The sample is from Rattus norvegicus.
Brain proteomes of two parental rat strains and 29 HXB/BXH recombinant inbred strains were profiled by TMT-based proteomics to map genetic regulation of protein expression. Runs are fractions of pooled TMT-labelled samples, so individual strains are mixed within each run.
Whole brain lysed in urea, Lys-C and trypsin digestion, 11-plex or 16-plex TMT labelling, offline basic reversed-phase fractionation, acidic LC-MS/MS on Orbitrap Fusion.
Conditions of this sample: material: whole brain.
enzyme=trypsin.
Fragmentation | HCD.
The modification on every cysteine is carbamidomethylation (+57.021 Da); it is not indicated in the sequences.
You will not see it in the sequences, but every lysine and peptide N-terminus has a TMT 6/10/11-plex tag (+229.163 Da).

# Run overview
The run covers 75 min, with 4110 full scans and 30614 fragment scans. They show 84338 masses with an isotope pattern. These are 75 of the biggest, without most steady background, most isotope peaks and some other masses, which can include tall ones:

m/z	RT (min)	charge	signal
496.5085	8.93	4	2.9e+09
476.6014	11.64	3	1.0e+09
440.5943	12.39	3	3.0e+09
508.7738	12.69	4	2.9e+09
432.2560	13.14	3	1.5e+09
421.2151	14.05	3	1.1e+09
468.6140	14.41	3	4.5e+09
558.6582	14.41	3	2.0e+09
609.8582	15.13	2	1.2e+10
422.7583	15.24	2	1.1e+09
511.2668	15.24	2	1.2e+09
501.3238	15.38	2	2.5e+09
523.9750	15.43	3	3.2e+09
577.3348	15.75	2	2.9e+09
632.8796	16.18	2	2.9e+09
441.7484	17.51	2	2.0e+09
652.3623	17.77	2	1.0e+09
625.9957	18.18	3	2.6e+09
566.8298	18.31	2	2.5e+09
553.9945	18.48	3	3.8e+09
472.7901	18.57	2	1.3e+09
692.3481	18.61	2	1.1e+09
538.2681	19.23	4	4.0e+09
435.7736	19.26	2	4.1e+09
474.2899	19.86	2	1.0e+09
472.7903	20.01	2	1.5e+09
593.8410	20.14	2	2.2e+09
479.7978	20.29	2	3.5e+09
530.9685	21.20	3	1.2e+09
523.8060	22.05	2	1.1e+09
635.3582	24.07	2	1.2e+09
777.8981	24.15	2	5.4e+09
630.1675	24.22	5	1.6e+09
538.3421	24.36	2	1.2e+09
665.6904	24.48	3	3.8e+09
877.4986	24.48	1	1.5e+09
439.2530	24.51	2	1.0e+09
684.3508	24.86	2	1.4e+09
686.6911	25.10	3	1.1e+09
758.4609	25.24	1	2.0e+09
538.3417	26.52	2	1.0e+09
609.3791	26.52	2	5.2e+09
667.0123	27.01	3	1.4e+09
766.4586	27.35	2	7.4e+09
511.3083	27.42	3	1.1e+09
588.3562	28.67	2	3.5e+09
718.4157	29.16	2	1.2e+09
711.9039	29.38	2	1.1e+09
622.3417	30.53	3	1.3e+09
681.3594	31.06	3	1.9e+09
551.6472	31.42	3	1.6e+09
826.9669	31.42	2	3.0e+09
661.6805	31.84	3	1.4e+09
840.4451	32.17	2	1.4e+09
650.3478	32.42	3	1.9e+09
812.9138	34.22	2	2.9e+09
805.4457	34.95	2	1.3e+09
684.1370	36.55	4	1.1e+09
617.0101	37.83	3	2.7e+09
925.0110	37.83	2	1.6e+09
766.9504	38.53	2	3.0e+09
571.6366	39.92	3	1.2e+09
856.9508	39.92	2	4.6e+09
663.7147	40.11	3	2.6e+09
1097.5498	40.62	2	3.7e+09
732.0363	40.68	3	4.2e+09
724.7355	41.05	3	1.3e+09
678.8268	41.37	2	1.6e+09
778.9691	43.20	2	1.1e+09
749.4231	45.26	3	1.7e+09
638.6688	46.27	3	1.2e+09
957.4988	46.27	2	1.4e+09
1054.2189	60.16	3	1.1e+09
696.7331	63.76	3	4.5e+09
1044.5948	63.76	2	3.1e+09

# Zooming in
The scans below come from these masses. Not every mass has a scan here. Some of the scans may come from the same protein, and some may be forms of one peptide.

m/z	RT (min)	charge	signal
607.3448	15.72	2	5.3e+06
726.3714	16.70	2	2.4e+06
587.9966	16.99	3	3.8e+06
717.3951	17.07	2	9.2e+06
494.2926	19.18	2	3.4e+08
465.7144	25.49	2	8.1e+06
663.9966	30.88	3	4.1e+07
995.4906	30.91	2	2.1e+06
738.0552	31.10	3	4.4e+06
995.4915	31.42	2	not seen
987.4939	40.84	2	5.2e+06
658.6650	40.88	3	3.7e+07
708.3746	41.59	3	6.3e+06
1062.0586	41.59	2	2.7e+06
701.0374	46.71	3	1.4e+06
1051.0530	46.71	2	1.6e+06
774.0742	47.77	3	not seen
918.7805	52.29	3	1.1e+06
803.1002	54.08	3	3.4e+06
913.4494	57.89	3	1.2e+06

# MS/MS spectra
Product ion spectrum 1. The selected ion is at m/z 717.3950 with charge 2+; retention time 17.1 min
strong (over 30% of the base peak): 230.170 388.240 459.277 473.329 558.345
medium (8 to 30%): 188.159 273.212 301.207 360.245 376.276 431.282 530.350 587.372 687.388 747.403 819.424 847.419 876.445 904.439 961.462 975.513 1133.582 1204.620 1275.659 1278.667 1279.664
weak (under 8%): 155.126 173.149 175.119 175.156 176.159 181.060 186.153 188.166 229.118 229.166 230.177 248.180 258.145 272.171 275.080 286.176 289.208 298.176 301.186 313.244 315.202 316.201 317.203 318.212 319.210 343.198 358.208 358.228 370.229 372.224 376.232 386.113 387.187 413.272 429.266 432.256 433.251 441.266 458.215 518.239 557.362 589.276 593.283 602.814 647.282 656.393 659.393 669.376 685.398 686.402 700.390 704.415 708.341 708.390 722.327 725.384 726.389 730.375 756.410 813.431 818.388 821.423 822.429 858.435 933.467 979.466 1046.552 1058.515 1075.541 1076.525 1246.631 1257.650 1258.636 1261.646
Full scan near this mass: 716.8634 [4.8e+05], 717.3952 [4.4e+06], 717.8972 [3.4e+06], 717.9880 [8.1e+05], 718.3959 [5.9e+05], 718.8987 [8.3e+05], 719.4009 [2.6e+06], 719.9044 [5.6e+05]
Peak assignments: 376.276 -> y1; 473.329 -> y2; 530.350 -> y3; 587.372 -> y4; 747.403 -> y5; 876.445 -> y6; 975.513 -> y7; 1046.552 -> y8; 1133.582 -> y9; 301.207 -> b1; 388.240 -> b2; 459.277 -> b3; 558.345 -> b4; 687.388 -> b5; 847.419 -> b6; 904.439 -> b7; 961.462 -> b8; 1058.515 -> b9; 730.375 -> y5-NH3; 858.435 -> y6-H2O; 370.229 -> b2-H2O; 441.266 -> b3-H2O; 669.376 -> b5-H2O; 273.212 -> a1; 360.245 -> a2; 431.282 -> a3; 659.393 -> a5; 819.424 -> a6; 933.467 -> a8; 708.390 -> prec-H2O++; 229.118 -> int(VE); 258.145 -> int(SAV); 275.080 -> int(CGG); 387.187 -> int(SAVE); 230.170 -> intact tag
Possible identities:
  ASAVECGGPK	99%
Source protein: Rab-3A-interacting protein (Rab3ip, Q62739)

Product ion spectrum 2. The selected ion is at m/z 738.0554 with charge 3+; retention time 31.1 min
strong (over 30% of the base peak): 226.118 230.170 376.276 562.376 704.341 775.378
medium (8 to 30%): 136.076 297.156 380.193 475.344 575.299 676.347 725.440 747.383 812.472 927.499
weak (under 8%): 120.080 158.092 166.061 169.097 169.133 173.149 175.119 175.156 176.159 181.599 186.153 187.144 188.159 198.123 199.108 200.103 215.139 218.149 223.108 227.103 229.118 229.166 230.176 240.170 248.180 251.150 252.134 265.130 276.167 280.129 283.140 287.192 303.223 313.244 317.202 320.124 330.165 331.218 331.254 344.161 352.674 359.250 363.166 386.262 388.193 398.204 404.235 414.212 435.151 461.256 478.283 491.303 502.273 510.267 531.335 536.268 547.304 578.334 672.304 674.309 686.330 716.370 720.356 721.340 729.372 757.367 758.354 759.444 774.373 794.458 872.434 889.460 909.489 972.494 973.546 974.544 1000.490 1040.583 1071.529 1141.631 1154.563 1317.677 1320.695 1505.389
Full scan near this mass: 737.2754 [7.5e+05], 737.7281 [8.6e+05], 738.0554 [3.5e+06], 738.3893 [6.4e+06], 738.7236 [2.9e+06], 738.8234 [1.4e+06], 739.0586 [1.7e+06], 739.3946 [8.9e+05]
Peak assignments: 376.276 -> y1; 475.344 -> y2; 562.376 -> y3; 725.440 -> y4; 812.472 -> y5; 927.499 -> y6; 1040.583 -> y7; 1141.631 -> y8; 317.202 -> b1; 404.235 -> b2; 461.256 -> b3; 575.299 -> b4; 704.341 -> b5; 775.378 -> b6; 872.434 -> b7; 1000.490 -> b8; 1071.529 -> b9; 359.250 -> y1-NH3; 794.458 -> y5-H2O; 909.489 -> y6-H2O; 686.330 -> b5-H2O; 757.367 -> b6-H2O; 758.354 -> b6-NH3; 1154.563 -> b10-H2O; 547.304 -> a4; 676.347 -> a5; 747.383 -> a6; 972.494 -> a8; 169.097 -> int(AP); 187.144 -> int(TI-CO); 198.123 -> int(PQ-CO); 200.103 -> int(QA); 215.139 -> int(TI); 226.118 -> int(PQ); 229.118 -> int(ID); 297.156 -> int(APQ); 330.165 -> int(TID); 398.204 -> int(PQAT); 136.076 -> imm Y; 230.170 -> intact tag
Possible identities:
  SSGNEAPQATIDSYSVK	99%
Source protein: Transforming, acidic coiled-coil containing protein 1 (Tacc1, A0ABK0LGK2)

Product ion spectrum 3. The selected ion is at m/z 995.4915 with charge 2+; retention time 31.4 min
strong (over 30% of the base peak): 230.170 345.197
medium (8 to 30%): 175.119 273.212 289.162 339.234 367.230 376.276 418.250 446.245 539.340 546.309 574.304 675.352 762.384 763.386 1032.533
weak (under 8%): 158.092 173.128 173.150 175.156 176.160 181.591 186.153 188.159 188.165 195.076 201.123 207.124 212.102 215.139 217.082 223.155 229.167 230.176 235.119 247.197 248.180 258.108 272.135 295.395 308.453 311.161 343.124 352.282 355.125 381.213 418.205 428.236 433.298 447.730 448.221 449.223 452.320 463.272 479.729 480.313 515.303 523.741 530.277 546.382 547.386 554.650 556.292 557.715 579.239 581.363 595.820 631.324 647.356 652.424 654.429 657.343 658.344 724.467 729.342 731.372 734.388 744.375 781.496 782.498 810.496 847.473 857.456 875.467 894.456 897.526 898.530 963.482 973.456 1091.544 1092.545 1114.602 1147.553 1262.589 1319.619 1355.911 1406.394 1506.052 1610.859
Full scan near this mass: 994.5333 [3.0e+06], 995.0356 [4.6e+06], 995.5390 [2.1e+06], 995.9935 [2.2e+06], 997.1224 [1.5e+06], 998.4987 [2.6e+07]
Peak assignments: 175.119 -> y1; 289.162 -> y2; 418.205 -> y3; 731.372 -> y6; 1032.533 -> y9; 1147.553 -> y10; 1262.589 -> y11; 367.230 -> b1; 480.313 -> b2; 581.363 -> b3; 158.092 -> y1-NH3; 272.135 -> y2-NH3; 894.456 -> b6-CH4SO; 339.234 -> a1; 452.320 -> a2; 230.170 -> intact tag
Possible identities:
  HITM[+15.9949]DDLSTALEENR	99%
Source protein: Branched-chain-amino-acid aminotransferase, cytosolic (Bcat1, P54690)
Looks chimeric with: DTQTSITDSSAIYK (2+), giving 376.276 -> y1; 446.245 -> b2; 539.340 -> y2; 574.304 -> b3; 652.424 -> y3; 675.352 -> b4; 762.384 -> b5; 810.496 -> y5; 875.467 -> b6; 897.526 -> y6; 1091.544 -> b8

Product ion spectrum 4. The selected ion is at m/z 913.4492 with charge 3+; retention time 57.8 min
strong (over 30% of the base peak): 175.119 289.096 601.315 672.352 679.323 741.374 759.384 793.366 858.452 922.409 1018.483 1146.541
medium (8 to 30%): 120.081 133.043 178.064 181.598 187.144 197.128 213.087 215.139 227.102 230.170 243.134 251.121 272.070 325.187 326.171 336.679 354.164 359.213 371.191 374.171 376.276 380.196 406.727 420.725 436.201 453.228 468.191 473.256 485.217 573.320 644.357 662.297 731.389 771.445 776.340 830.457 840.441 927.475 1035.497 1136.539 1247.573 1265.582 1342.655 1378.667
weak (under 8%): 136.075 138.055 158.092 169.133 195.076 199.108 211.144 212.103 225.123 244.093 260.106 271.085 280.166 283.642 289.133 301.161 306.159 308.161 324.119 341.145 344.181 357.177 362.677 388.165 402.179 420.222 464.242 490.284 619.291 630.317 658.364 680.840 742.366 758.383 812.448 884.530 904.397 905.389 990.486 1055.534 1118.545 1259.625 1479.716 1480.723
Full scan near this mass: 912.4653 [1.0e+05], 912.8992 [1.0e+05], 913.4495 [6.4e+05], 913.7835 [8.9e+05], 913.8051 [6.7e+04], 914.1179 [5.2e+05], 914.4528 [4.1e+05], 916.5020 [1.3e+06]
Peak assignments: 175.119 -> y1; 306.159 -> y2; 453.228 -> y3; 679.323 -> y5; 793.366 -> y6; 922.409 -> y7; 1035.497 -> y8; 1136.539 -> y9; 1265.582 -> y10; 1378.667 -> y11; 1479.716 -> y12; 990.486 -> y16++; 359.213 -> b1; 473.256 -> b2; 601.315 -> b3; 672.352 -> b4; 759.384 -> b5; 858.452 -> b6; 1018.483 -> b7; 1146.541 -> b8; 1259.625 -> b9; 158.092 -> y1-NH3; 289.133 -> y2-NH3; 436.201 -> y3-NH3; 662.297 -> y5-NH3; 776.340 -> y6-NH3; 904.397 -> y7-H2O; 905.389 -> y7-NH3; 1247.573 -> y10-H2O; 741.374 -> b5-H2O; 840.441 -> b6-H2O; 1342.655 -> b10-H2O; 573.320 -> a3; 644.357 -> a4; 731.389 -> a5; 830.457 -> a6; 1118.545 -> a8; 187.144 -> int(LT-CO); 197.128 -> int(LT-H2O); 199.108 -> int(PE-CO); 212.103 -> int(NP); 215.139 -> int(LT); 225.123 -> int(LE-H2O); 227.102 -> int(PE); 243.134 -> int(LE); 244.093 -> int(EN); 260.106 -> int(VC); 289.096 -> int(CQ); 326.171 -> int(TLE-H2O); 341.145 -> int(ENP); 344.181 -> int(TLE); 357.177 -> int(LEN); 374.171 -> int(PEF); 388.165 -> int(VCQ); 402.179 -> int(CQL); 120.081 -> imm F; 133.043 -> imm C(cam); 230.170 -> intact tag; 1480.723 -> y12 isotope
Possible identities:
  ENQASVCQLTLETLENPEFMR	99%
Source protein: Ankyrin repeat and LEM domain-containing protein 2 (Ankle2, Q7TP65)

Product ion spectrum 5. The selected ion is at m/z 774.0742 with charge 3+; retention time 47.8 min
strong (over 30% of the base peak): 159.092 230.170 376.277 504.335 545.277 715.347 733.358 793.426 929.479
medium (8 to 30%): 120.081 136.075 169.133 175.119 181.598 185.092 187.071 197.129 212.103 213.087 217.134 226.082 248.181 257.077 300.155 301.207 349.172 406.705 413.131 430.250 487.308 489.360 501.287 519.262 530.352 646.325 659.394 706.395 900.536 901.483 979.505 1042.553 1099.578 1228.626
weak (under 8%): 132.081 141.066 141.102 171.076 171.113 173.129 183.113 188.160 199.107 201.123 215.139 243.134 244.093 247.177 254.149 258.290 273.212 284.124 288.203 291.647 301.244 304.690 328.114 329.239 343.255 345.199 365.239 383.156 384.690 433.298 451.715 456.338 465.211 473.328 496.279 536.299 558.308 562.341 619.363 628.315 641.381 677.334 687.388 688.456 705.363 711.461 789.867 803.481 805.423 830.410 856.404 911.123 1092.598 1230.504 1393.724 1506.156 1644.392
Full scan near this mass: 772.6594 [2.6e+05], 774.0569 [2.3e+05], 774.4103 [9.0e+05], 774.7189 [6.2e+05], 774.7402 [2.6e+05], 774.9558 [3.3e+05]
Peak assignments: 376.277 -> y1; 504.335 -> y2; 619.363 -> y3; 706.395 -> y4; 793.426 -> y5; 979.505 -> y6; 1092.598 -> y7; 301.207 -> b1; 430.250 -> b2; 545.277 -> b3; 646.325 -> b4; 733.358 -> b5; 830.410 -> b6; 929.479 -> b7; 1042.553 -> b8; 1099.578 -> b9; 1228.626 -> b10; 487.308 -> y2-NH3; 628.315 -> b4-H2O; 715.347 -> b5-H2O; 273.212 -> a1; 705.363 -> a5; 901.483 -> a7; 169.133 -> int(PV-CO); 171.113 -> int(IG); 185.092 -> int(SP); 187.071 -> int(GE); 197.129 -> int(PV); 215.139 -> int(EL-CO); 243.134 -> int(EL); 244.093 -> int(DQ); 300.155 -> int(IGE); 496.279 -> int(PVIGE); 159.092 -> imm W; 230.170 -> intact tag
Possible identities:
  AEDTSPVIGELWSSDQK	99%
Source protein: Ankyrin repeat and LEM domain-containing protein 2 (Ankle2, Q7TP65)

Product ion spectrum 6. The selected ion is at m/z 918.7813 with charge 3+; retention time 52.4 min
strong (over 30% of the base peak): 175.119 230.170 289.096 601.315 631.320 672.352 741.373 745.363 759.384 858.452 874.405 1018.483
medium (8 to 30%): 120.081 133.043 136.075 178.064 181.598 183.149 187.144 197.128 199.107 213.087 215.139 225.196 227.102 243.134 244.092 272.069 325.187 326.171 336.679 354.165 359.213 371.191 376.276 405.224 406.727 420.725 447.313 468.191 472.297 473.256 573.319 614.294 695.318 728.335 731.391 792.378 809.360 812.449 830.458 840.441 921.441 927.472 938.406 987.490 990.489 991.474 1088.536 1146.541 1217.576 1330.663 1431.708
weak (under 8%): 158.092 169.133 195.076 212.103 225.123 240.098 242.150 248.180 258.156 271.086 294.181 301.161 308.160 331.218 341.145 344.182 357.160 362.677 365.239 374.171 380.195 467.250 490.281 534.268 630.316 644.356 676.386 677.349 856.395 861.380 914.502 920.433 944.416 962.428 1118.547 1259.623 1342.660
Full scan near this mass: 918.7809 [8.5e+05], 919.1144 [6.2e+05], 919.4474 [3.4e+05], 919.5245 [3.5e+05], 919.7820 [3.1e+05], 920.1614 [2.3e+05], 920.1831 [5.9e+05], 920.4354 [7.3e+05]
Compared with scan 4, the neutral mass is about 16.00 Da heavier. Recurring here: scan 4's b3, b4, b5, b6, b7, b8, b9 and y1. Moved by the same mass: that scan's y5 to 695.318, y6 to 809.360, y7 to 938.406.
Peak assignments: 175.119 -> y1; 695.318 -> y5; 809.360 -> y6; 938.406 -> y7; 359.213 -> b1; 473.256 -> b2; 601.315 -> b3; 672.352 -> b4; 759.384 -> b5; 858.452 -> b6; 1018.483 -> b7; 1146.541 -> b8; 1259.623 -> b9; 158.092 -> y1-NH3; 258.156 -> y2-CH4SO; 405.224 -> y3-CH4SO; 534.268 -> y4-CH4SO; 631.320 -> y5-CH4SO; 745.363 -> y6-CH4SO; 874.405 -> y7-CH4SO; 987.490 -> y8-CH4SO; 1088.536 -> y9-CH4SO; 1217.576 -> y10-CH4SO; 1330.663 -> y11-CH4SO; 1431.708 -> y12-CH4SO; 741.373 -> b5-H2O; 840.441 -> b6-H2O; 1342.660 -> b10-H2O; 331.218 -> a1; 573.319 -> a3; 644.356 -> a4; 731.391 -> a5; 830.458 -> a6; 990.489 -> a7; 1118.547 -> a8; 326.171 -> int(TLE-H2O); 341.145 -> int(ENP); 344.182 -> int(TLE); 374.171 -> int(PEF); 120.081 -> imm F; 133.043 -> imm C(cam); 230.170 -> intact tag
Possible identities:
  ENQASVCQLTLETLENPEFM[+15.9949]R	99%
Source protein: Ankyrin repeat and LEM domain-containing protein 2 (Ankle2, Q7TP65)

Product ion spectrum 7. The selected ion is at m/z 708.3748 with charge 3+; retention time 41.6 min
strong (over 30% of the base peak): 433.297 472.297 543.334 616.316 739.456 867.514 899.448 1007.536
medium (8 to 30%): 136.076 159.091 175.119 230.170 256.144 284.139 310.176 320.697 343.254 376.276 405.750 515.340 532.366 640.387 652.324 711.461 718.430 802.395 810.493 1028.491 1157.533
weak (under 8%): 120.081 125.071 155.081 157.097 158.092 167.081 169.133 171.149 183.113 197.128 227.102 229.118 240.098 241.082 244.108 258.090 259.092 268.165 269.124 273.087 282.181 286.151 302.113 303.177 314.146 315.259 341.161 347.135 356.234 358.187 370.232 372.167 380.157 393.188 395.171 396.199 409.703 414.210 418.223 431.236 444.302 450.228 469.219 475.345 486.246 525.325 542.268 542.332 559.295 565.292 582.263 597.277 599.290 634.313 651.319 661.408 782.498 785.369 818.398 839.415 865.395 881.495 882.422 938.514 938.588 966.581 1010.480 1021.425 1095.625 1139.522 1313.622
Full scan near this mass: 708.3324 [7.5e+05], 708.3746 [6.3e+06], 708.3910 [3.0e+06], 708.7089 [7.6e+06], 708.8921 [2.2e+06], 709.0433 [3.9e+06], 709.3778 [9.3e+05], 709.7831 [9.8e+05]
Peak assignments: 175.119 -> y1; 303.177 -> y2; 431.236 -> y3; 559.295 -> y4; 616.316 -> y5; 802.395 -> y6; 899.448 -> y7; 450.228 -> y7++; 1028.491 -> y8; 1157.533 -> y9; 1313.622 -> y11; 343.254 -> b1; 472.297 -> b2; 543.334 -> b3; 640.387 -> b4; 739.456 -> b5; 810.493 -> b6; 867.514 -> b7; 966.581 -> b8; 1095.625 -> b9; 158.092 -> y1-NH3; 286.151 -> y2-NH3; 414.210 -> y3-NH3; 542.268 -> y4-NH3; 599.290 -> y5-NH3; 785.369 -> y6-NH3; 393.188 -> y6-NH3++; 882.422 -> y7-NH3; 1010.480 -> y8-H2O; 1139.522 -> y9-H2O; 525.325 -> b3-H2O; 315.259 -> a1; 444.302 -> a2; 515.340 -> a3; 711.461 -> a5; 782.498 -> a6; 938.588 -> a8; 157.097 -> int(GV); 169.133 -> int(PV-CO); 197.128 -> int(PV); 227.102 -> int(EP); 229.118 -> int(VE); 241.082 -> int(EE-H2O); 244.108 -> int(WG); 256.144 -> int(PW-CO); 259.092 -> int(EE); 268.165 -> int(APV); 284.139 -> int(PW); 314.146 -> int(GQQ); 341.161 -> int(PWG); 372.167 -> int(WGQ); 469.219 -> int(PWGQ); 597.277 -> int(PWGQQ); 159.091 -> imm W; 230.170 -> intact tag
Possible identities:
  LEAPVAGVEEPWGQQQR	99%
Source protein: Protein HEXIM1 (Hexim1, Q5M9G1)

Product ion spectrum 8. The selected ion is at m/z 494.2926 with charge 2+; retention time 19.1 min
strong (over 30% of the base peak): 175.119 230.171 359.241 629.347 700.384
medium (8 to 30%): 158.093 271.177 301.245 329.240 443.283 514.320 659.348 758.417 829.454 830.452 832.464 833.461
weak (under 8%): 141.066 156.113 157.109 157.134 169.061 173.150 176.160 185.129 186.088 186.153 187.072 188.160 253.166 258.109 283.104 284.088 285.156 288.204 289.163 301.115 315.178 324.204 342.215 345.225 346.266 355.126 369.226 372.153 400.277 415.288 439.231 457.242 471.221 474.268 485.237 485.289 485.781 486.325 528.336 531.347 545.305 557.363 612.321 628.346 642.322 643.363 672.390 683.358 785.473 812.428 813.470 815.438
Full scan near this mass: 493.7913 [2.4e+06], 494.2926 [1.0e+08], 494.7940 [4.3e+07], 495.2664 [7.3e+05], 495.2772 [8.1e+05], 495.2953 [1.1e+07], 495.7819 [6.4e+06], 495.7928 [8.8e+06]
Peak assignments: 175.119 -> y1; 288.204 -> y2; 359.241 -> y3; 474.268 -> y4; 545.305 -> y5; 659.348 -> y6; 329.240 -> b1; 443.283 -> b2; 514.320 -> b3; 629.347 -> b4; 700.384 -> b5; 813.470 -> b6; 157.109 -> y1-H2O; 158.093 -> y1-NH3; 271.177 -> y2-NH3; 342.215 -> y3-NH3; 457.242 -> y4-NH3; 642.322 -> y6-NH3; 612.321 -> b4-NH3; 683.358 -> b5-NH3; 301.245 -> a1; 415.288 -> a2; 486.325 -> a3; 672.390 -> a5; 785.473 -> a6; 485.289 -> prec-H2O++; 485.781 -> prec-NH3++; 157.134 -> int(AL-CO); 185.129 -> int(AL); 186.088 -> int(NA); 187.072 -> int(AD); 258.109 -> int(ADA); 301.115 -> int(NAD); 372.153 -> int(NADA); 230.171 -> intact tag
Possible identities:
  VNADALR	99%
Source protein: Apolipoprotein A-I (Apoa1, P04639)

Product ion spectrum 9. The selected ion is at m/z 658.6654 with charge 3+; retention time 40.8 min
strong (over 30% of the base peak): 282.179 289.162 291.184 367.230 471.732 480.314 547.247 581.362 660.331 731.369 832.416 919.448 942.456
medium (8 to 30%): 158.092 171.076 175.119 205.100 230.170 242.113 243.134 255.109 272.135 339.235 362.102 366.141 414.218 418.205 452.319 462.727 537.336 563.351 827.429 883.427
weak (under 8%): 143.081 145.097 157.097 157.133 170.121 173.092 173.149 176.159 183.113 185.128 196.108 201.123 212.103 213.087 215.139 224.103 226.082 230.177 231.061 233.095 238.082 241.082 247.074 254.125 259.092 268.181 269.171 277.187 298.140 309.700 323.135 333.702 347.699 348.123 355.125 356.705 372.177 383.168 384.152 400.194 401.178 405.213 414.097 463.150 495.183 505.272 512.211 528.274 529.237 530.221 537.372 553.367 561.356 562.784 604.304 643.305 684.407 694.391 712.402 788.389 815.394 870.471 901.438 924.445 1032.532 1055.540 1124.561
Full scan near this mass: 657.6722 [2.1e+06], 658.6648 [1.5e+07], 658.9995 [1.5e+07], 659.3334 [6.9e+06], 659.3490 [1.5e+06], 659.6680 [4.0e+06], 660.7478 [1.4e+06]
Compared with scan 3, this peptide measures about 15.99 Da lighter. Recurring here: that scan's b1, b2, b3, y1, y2, y3, y6 and y9.
Peak assignments: 175.119 -> y1; 289.162 -> y2; 418.205 -> y3; 547.247 -> y4; 660.331 -> y5; 731.369 -> y6; 832.416 -> y7; 919.448 -> y8; 1032.532 -> y9; 367.230 -> b1; 480.314 -> b2; 581.362 -> b3; 291.184 -> b3++; 712.402 -> b4; 356.705 -> b4++; 827.429 -> b5; 414.218 -> b5++; 942.456 -> b6; 471.732 -> b6++; 1055.540 -> b7; 528.274 -> b7++; 158.092 -> y1-NH3; 272.135 -> y2-NH3; 400.194 -> y3-H2O; 401.178 -> y3-NH3; 529.237 -> y4-H2O; 530.221 -> y4-NH3; 643.305 -> y5-NH3; 815.394 -> y7-NH3; 901.438 -> y8-H2O; 563.351 -> b3-H2O; 282.179 -> b3-H2O++; 694.391 -> b4-H2O; 347.699 -> b4-H2O++; 405.213 -> b5-H2O++; 924.445 -> b6-H2O; 462.727 -> b6-H2O++; 1124.561 -> b8-H2O; 562.784 -> b8-H2O++; 339.235 -> a1; 452.319 -> a2; 553.367 -> a3; 684.407 -> a4; 145.097 -> int(TA-CO); 157.133 -> int(AL-CO); 173.092 -> int(TA); 183.113 -> int(LS-H2O); 185.128 -> int(AL); 201.123 -> int(LS); 205.100 -> int(TM-CO); 215.139 -> int(IT); 231.061 -> int(DD); 233.095 -> int(TM); 241.082 -> int(EE-H2O); 243.134 -> int(LE); 247.074 -> int(MD); 259.092 -> int(EE); 348.123 -> int(TMD); 362.102 -> int(MDD); 372.177 -> int(LEE); 463.150 -> int(TMDD); 230.170 -> intact tag
Possible identities:
  HITMDDLSTALEENR	99%
Source protein: Branched-chain-amino-acid aminotransferase, cytosolic (Bcat1, P54690)

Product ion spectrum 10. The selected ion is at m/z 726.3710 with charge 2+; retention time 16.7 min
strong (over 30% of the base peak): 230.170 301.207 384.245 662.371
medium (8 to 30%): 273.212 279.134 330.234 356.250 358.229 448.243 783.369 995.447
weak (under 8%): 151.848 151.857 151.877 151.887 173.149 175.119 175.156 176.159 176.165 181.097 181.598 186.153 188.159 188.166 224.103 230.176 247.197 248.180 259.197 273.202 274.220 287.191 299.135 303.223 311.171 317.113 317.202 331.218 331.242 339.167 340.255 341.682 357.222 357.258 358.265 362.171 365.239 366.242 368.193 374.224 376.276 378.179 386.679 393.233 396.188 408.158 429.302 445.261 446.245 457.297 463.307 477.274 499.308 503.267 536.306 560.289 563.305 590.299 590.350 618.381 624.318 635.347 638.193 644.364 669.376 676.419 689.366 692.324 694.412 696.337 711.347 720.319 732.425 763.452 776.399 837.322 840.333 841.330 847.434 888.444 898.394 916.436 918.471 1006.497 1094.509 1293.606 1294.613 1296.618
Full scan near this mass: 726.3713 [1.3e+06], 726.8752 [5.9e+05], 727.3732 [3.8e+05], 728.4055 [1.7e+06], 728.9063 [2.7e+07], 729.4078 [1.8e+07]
Peak assignments: 376.276 -> y1; 536.306 -> y2; 696.337 -> y3; 783.369 -> y4; 898.394 -> y5; 995.447 -> y6; 1094.509 -> y7; 358.229 -> b1; 457.297 -> b2; 669.376 -> b4; 916.436 -> b6; 358.265 -> y1-H2O; 330.234 -> a1; 429.302 -> a2; 888.444 -> a6; 230.170 -> intact tag
Possible identities:
  QVPDSCCK	99%
Source protein: Tetraspanin-11 (Tspan11, Q568Y5)

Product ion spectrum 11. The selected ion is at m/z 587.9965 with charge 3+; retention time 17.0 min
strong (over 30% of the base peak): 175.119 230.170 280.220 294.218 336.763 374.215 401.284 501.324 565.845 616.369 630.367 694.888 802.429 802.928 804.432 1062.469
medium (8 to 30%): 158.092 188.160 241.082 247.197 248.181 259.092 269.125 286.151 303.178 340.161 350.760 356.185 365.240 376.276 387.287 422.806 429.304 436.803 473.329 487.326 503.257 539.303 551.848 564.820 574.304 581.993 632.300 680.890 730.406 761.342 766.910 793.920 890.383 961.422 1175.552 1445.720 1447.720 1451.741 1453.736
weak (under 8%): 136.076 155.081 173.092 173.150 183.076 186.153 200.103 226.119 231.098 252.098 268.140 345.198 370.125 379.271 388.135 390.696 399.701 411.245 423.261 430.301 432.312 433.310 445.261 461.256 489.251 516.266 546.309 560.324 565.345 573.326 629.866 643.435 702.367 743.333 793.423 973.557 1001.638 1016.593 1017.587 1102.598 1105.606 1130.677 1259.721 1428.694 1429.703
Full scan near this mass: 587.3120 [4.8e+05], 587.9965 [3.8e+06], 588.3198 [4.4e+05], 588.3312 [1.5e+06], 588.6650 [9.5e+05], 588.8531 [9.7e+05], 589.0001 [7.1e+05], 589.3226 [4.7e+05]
Peak assignments: 175.119 -> y1; 303.178 -> y2; 374.215 -> y3; 503.257 -> y4; 632.300 -> y5; 761.342 -> y6; 890.383 -> y7; 961.422 -> y8; 1062.469 -> y9; 1175.552 -> y10; 294.218 -> b1++; 350.760 -> b2++; 401.284 -> b3++; 436.803 -> b4++; 1001.638 -> b5; 501.324 -> b5++; 1130.677 -> b6; 565.845 -> b6++; 1259.721 -> b7; 630.367 -> b7++; 694.888 -> b8++; 730.406 -> b9++; 158.092 -> y1-NH3; 286.151 -> y2-NH3; 743.333 -> y6-H2O; 581.993 -> prec-H2O+++; 155.081 -> int(TA-H2O); 173.092 -> int(TA); 200.103 -> int(AQ); 231.098 -> int(EE-CO); 241.082 -> int(EE-H2O); 259.092 -> int(EE); 370.125 -> int(EEE-H2O); 388.135 -> int(EEE); 230.170 -> intact tag
Possible identities:
  KLTAEEEEAQR	99%
Source protein: Sodium/calcium exchanger 2 (Slc8a2, P48768)

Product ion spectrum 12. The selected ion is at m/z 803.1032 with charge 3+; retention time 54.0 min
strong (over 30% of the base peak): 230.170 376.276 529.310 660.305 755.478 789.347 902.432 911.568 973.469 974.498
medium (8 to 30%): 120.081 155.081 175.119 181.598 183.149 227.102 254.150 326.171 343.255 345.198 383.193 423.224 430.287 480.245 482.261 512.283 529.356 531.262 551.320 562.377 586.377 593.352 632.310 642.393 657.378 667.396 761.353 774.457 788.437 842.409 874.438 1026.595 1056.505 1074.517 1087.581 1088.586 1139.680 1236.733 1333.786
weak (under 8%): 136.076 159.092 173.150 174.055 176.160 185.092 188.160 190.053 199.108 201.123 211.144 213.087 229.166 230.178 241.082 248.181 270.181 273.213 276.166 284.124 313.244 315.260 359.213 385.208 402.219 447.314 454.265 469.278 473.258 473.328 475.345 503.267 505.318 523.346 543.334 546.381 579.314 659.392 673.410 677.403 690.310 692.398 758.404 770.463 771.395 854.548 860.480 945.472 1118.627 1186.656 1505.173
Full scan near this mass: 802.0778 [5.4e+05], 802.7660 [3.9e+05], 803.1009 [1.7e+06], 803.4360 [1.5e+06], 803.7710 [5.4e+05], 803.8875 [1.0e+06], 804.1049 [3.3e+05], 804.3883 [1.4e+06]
Peak assignments: 175.119 -> y1; 276.166 -> y2; 529.310 -> y5; 642.393 -> y6; 755.478 -> y7; 854.548 -> y8; 911.568 -> y9; 1026.595 -> y10; 1139.680 -> y11; 1236.733 -> y12; 1333.786 -> y13; 667.396 -> y13++; 345.198 -> b1; 402.219 -> b2; 531.262 -> b3; 660.305 -> b4; 789.347 -> b5; 902.432 -> b6; 973.469 -> b7; 1074.517 -> b8; 512.283 -> y5-NH3; 1056.505 -> b8-H2O; 503.267 -> a3; 632.310 -> a4; 761.353 -> a5; 874.438 -> a6; 945.472 -> a7; 254.150 -> int(PGV); 270.181 -> int(GVI); 326.171 -> int(PLD); 383.193 -> int(PLDG); 385.208 -> int(LDGV); 423.224 -> int(PPLD); 480.245 -> int(PPLDG); 482.261 -> int(PLDGV); 579.314 -> int(PPLDGV); 230.170 -> intact tag
Possible identities:
  DGEEELATPPLDGVILPGVTR	99%
Source protein: Branched-chain-amino-acid aminotransferase, cytosolic (Bcat1, P54690)

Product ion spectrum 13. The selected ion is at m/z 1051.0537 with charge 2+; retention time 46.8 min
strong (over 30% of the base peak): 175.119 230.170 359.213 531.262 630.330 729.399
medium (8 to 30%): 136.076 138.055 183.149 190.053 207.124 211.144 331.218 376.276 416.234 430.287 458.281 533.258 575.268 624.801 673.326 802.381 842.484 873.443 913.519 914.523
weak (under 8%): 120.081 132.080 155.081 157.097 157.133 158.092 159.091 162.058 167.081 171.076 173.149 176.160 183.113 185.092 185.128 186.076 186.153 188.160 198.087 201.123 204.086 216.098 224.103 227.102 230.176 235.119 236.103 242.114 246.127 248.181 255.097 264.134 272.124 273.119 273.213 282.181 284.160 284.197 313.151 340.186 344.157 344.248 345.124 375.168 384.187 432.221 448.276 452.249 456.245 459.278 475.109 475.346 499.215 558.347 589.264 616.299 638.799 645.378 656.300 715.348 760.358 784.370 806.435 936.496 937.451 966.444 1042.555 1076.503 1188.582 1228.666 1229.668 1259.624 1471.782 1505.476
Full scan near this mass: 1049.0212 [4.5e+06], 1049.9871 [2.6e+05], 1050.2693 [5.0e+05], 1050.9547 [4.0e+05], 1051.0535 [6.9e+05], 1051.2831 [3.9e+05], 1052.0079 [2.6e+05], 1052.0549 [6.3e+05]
Peak assignments: 175.119 -> y1; 432.221 -> y4; 673.326 -> y7; 760.358 -> y8; 873.443 -> y9; 1188.582 -> y12; 1259.624 -> y13; 1471.782 -> y15; 359.213 -> b1; 458.281 -> b2; 630.330 -> b4; 729.399 -> b5; 842.484 -> b6; 913.519 -> b7; 1228.666 -> b10; 158.092 -> y1-NH3; 273.119 -> y2-NH3; 344.157 -> y3-NH3; 656.300 -> y7-NH3; 331.218 -> a1; 430.287 -> a2; 198.087 -> int(SGA-H2O); 216.098 -> int(SGA); 224.103 -> int(PSG-H2O); 242.114 -> int(PSG); 272.124 -> int(VGD); 284.197 -> int(VIA); 313.151 -> int(PSGA); 384.187 -> int(PSGAA); 499.215 -> int(PSGAAD); 230.170 -> intact tag; 914.523 -> b7 isotope; 1229.668 -> b10 isotope
Possible identities:
  EVGDVIALSDISPSGAADR	99%
Source protein: Protein Aster-A (Gramd1a, Q3KR56)

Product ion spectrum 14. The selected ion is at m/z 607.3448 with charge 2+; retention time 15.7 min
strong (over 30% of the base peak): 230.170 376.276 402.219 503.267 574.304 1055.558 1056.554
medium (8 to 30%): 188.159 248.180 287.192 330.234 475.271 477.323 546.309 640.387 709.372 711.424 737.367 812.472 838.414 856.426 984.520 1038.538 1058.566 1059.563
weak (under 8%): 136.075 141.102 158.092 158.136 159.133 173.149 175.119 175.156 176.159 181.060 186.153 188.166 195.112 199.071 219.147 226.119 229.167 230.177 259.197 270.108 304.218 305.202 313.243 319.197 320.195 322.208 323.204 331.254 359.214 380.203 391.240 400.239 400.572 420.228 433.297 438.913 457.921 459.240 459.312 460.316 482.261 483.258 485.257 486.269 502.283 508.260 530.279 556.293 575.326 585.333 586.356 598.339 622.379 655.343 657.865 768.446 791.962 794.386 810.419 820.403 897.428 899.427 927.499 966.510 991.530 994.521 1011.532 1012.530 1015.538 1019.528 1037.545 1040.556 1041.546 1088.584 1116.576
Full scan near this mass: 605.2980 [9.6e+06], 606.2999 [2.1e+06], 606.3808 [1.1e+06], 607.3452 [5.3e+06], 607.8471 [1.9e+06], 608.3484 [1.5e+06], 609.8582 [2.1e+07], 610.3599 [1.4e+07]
Peak assignments: 376.276 -> y1; 477.323 -> y2; 640.387 -> y3; 711.424 -> y4; 812.472 -> y5; 927.499 -> y6; 287.192 -> b1; 402.219 -> b2; 503.267 -> b3; 574.304 -> b4; 737.367 -> b5; 838.414 -> b6; 459.312 -> y2-H2O; 622.379 -> y3-H2O; 485.257 -> b3-H2O; 556.293 -> b4-H2O; 820.403 -> b6-H2O; 259.197 -> a1; 475.271 -> a3; 546.309 -> a4; 709.372 -> a5; 810.419 -> a6; 598.339 -> prec-H2O++; 136.075 -> imm Y; 230.170 -> intact tag
Possible identities:
  GDTAYTK	99%
Source protein: Trimethyllysine dioxygenase, mitochondrial (Tmlhe, Q91ZW6)

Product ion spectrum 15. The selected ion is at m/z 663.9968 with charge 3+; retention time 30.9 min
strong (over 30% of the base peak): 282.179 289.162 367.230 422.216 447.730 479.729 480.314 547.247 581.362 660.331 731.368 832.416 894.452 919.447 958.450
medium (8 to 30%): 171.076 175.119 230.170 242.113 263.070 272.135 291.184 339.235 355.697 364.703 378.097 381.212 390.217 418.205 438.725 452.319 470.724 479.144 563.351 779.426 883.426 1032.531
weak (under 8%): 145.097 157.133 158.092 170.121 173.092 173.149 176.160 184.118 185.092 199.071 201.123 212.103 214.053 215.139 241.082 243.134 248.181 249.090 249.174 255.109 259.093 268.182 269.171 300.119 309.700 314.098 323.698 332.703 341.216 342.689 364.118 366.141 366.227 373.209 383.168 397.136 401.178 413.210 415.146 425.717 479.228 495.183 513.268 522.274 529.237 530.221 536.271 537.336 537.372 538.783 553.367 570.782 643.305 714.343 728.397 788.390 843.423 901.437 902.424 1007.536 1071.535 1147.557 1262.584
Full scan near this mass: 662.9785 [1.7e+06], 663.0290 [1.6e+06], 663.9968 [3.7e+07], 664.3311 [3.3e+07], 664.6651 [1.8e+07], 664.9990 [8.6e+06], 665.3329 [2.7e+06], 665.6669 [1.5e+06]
The same neutral mass as scan 3, at another charge. Recurring here: that scan's b3, y1, y2, y3, y6, y9, y10 and y11.
Peak assignments: 175.119 -> y1; 289.162 -> y2; 418.205 -> y3; 547.247 -> y4; 660.331 -> y5; 731.368 -> y6; 832.416 -> y7; 919.447 -> y8; 1032.531 -> y9; 1147.557 -> y10; 1262.584 -> y11; 367.230 -> b1; 184.118 -> b1++; 480.314 -> b2; 581.362 -> b3; 291.184 -> b3++; 728.397 -> b4; 364.703 -> b4++; 843.423 -> b5; 422.216 -> b5++; 958.450 -> b6; 479.729 -> b6++; 1071.535 -> b7; 536.271 -> b7++; 158.092 -> y1-NH3; 272.135 -> y2-NH3; 401.178 -> y3-NH3; 529.237 -> y4-H2O; 530.221 -> y4-NH3; 643.305 -> y5-NH3; 714.343 -> y6-NH3; 901.437 -> y8-H2O; 902.424 -> y8-NH3; 563.351 -> b3-H2O; 282.179 -> b3-H2O++; 355.697 -> b4-H2O++; 779.426 -> b5-CH4SO; 413.210 -> b5-H2O++; 894.452 -> b6-CH4SO; 470.724 -> b6-H2O++; 1007.536 -> b7-CH4SO; 570.782 -> b8-H2O++; 339.235 -> a1; 452.319 -> a2; 553.367 -> a3; 145.097 -> int(TA-CO); 173.092 -> int(TA); 201.123 -> int(LS); 215.139 -> int(IT); 241.082 -> int(EE-H2O); 243.134 -> int(LE); 249.090 -> int(TM[+15.9949]); 259.093 -> int(EE); 263.070 -> int(M[+15.9949]D); 364.118 -> int(TM[+15.9949]D); 373.209 -> int(LSTA); 378.097 -> int(M[+15.9949]DD); 479.144 -> int(TM[+15.9949]DD); 230.170 -> intact tag
Possible identities:
  HITM[+15.9949]DDLSTALEENR	99%
Source protein: Branched-chain-amino-acid aminotransferase, cytosolic (Bcat1, P54690)

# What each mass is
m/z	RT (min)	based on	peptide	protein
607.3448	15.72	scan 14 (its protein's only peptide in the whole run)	GDTAYTK	Tmlhe (rests on one peptide)
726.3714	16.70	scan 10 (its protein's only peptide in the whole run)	QVPDSCCK	Tspan11 (rests on one peptide)
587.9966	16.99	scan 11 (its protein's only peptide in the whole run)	KLTAEEEEAQR	Slc8a2 (rests on one peptide)
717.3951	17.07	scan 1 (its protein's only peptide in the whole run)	ASAVECGGPK	Rab3ip (rests on one peptide)
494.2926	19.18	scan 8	VNADALR	Apoa1
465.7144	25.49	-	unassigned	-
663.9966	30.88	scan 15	HITM[+15.9949]DDLSTALEENR	Bcat1
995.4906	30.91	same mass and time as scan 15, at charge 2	HITM[+15.9949]DDLSTALEENR	Bcat1
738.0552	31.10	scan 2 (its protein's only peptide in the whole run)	SSGNEAPQATIDSYSVK	Tacc1 (rests on one peptide)
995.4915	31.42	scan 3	HITM[+15.9949]DDLSTALEENR	Bcat1
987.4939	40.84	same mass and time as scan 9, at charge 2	HITMDDLSTALEENR	Bcat1
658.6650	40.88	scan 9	HITMDDLSTALEENR	Bcat1
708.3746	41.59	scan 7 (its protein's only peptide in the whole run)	LEAPVAGVEEPWGQQQR	Hexim1 (rests on one peptide)
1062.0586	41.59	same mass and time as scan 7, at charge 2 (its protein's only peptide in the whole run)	LEAPVAGVEEPWGQQQR	Hexim1 (rests on one peptide)
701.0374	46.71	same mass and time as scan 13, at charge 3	EVGDVIALSDISPSGAADR	Gramd1a
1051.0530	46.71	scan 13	EVGDVIALSDISPSGAADR	Gramd1a
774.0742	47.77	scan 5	AEDTSPVIGELWSSDQK	Ankle2
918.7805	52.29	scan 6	ENQASVCQLTLETLENPEFM[+15.9949]R	Ankle2
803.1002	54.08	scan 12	DGEEELATPPLDGVILPGVTR	Bcat1
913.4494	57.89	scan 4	ENQASVCQLTLETLENPEFMR	Ankle2

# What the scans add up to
- Scans 3, 9, 12 and 15: 2 peptides of Branched-chain-amino-acid aminotransferase, cytosolic (Bcat1, P54690). These scans cover residues 296-316 and 335-349 of its 411 residues.
- Scans 4, 5 and 6: 2 peptides of Ankyrin repeat and LEM domain-containing protein 2 (Ankle2, Q7TP65). These scans cover residues 370-390 and 492-508 of its 964 residues.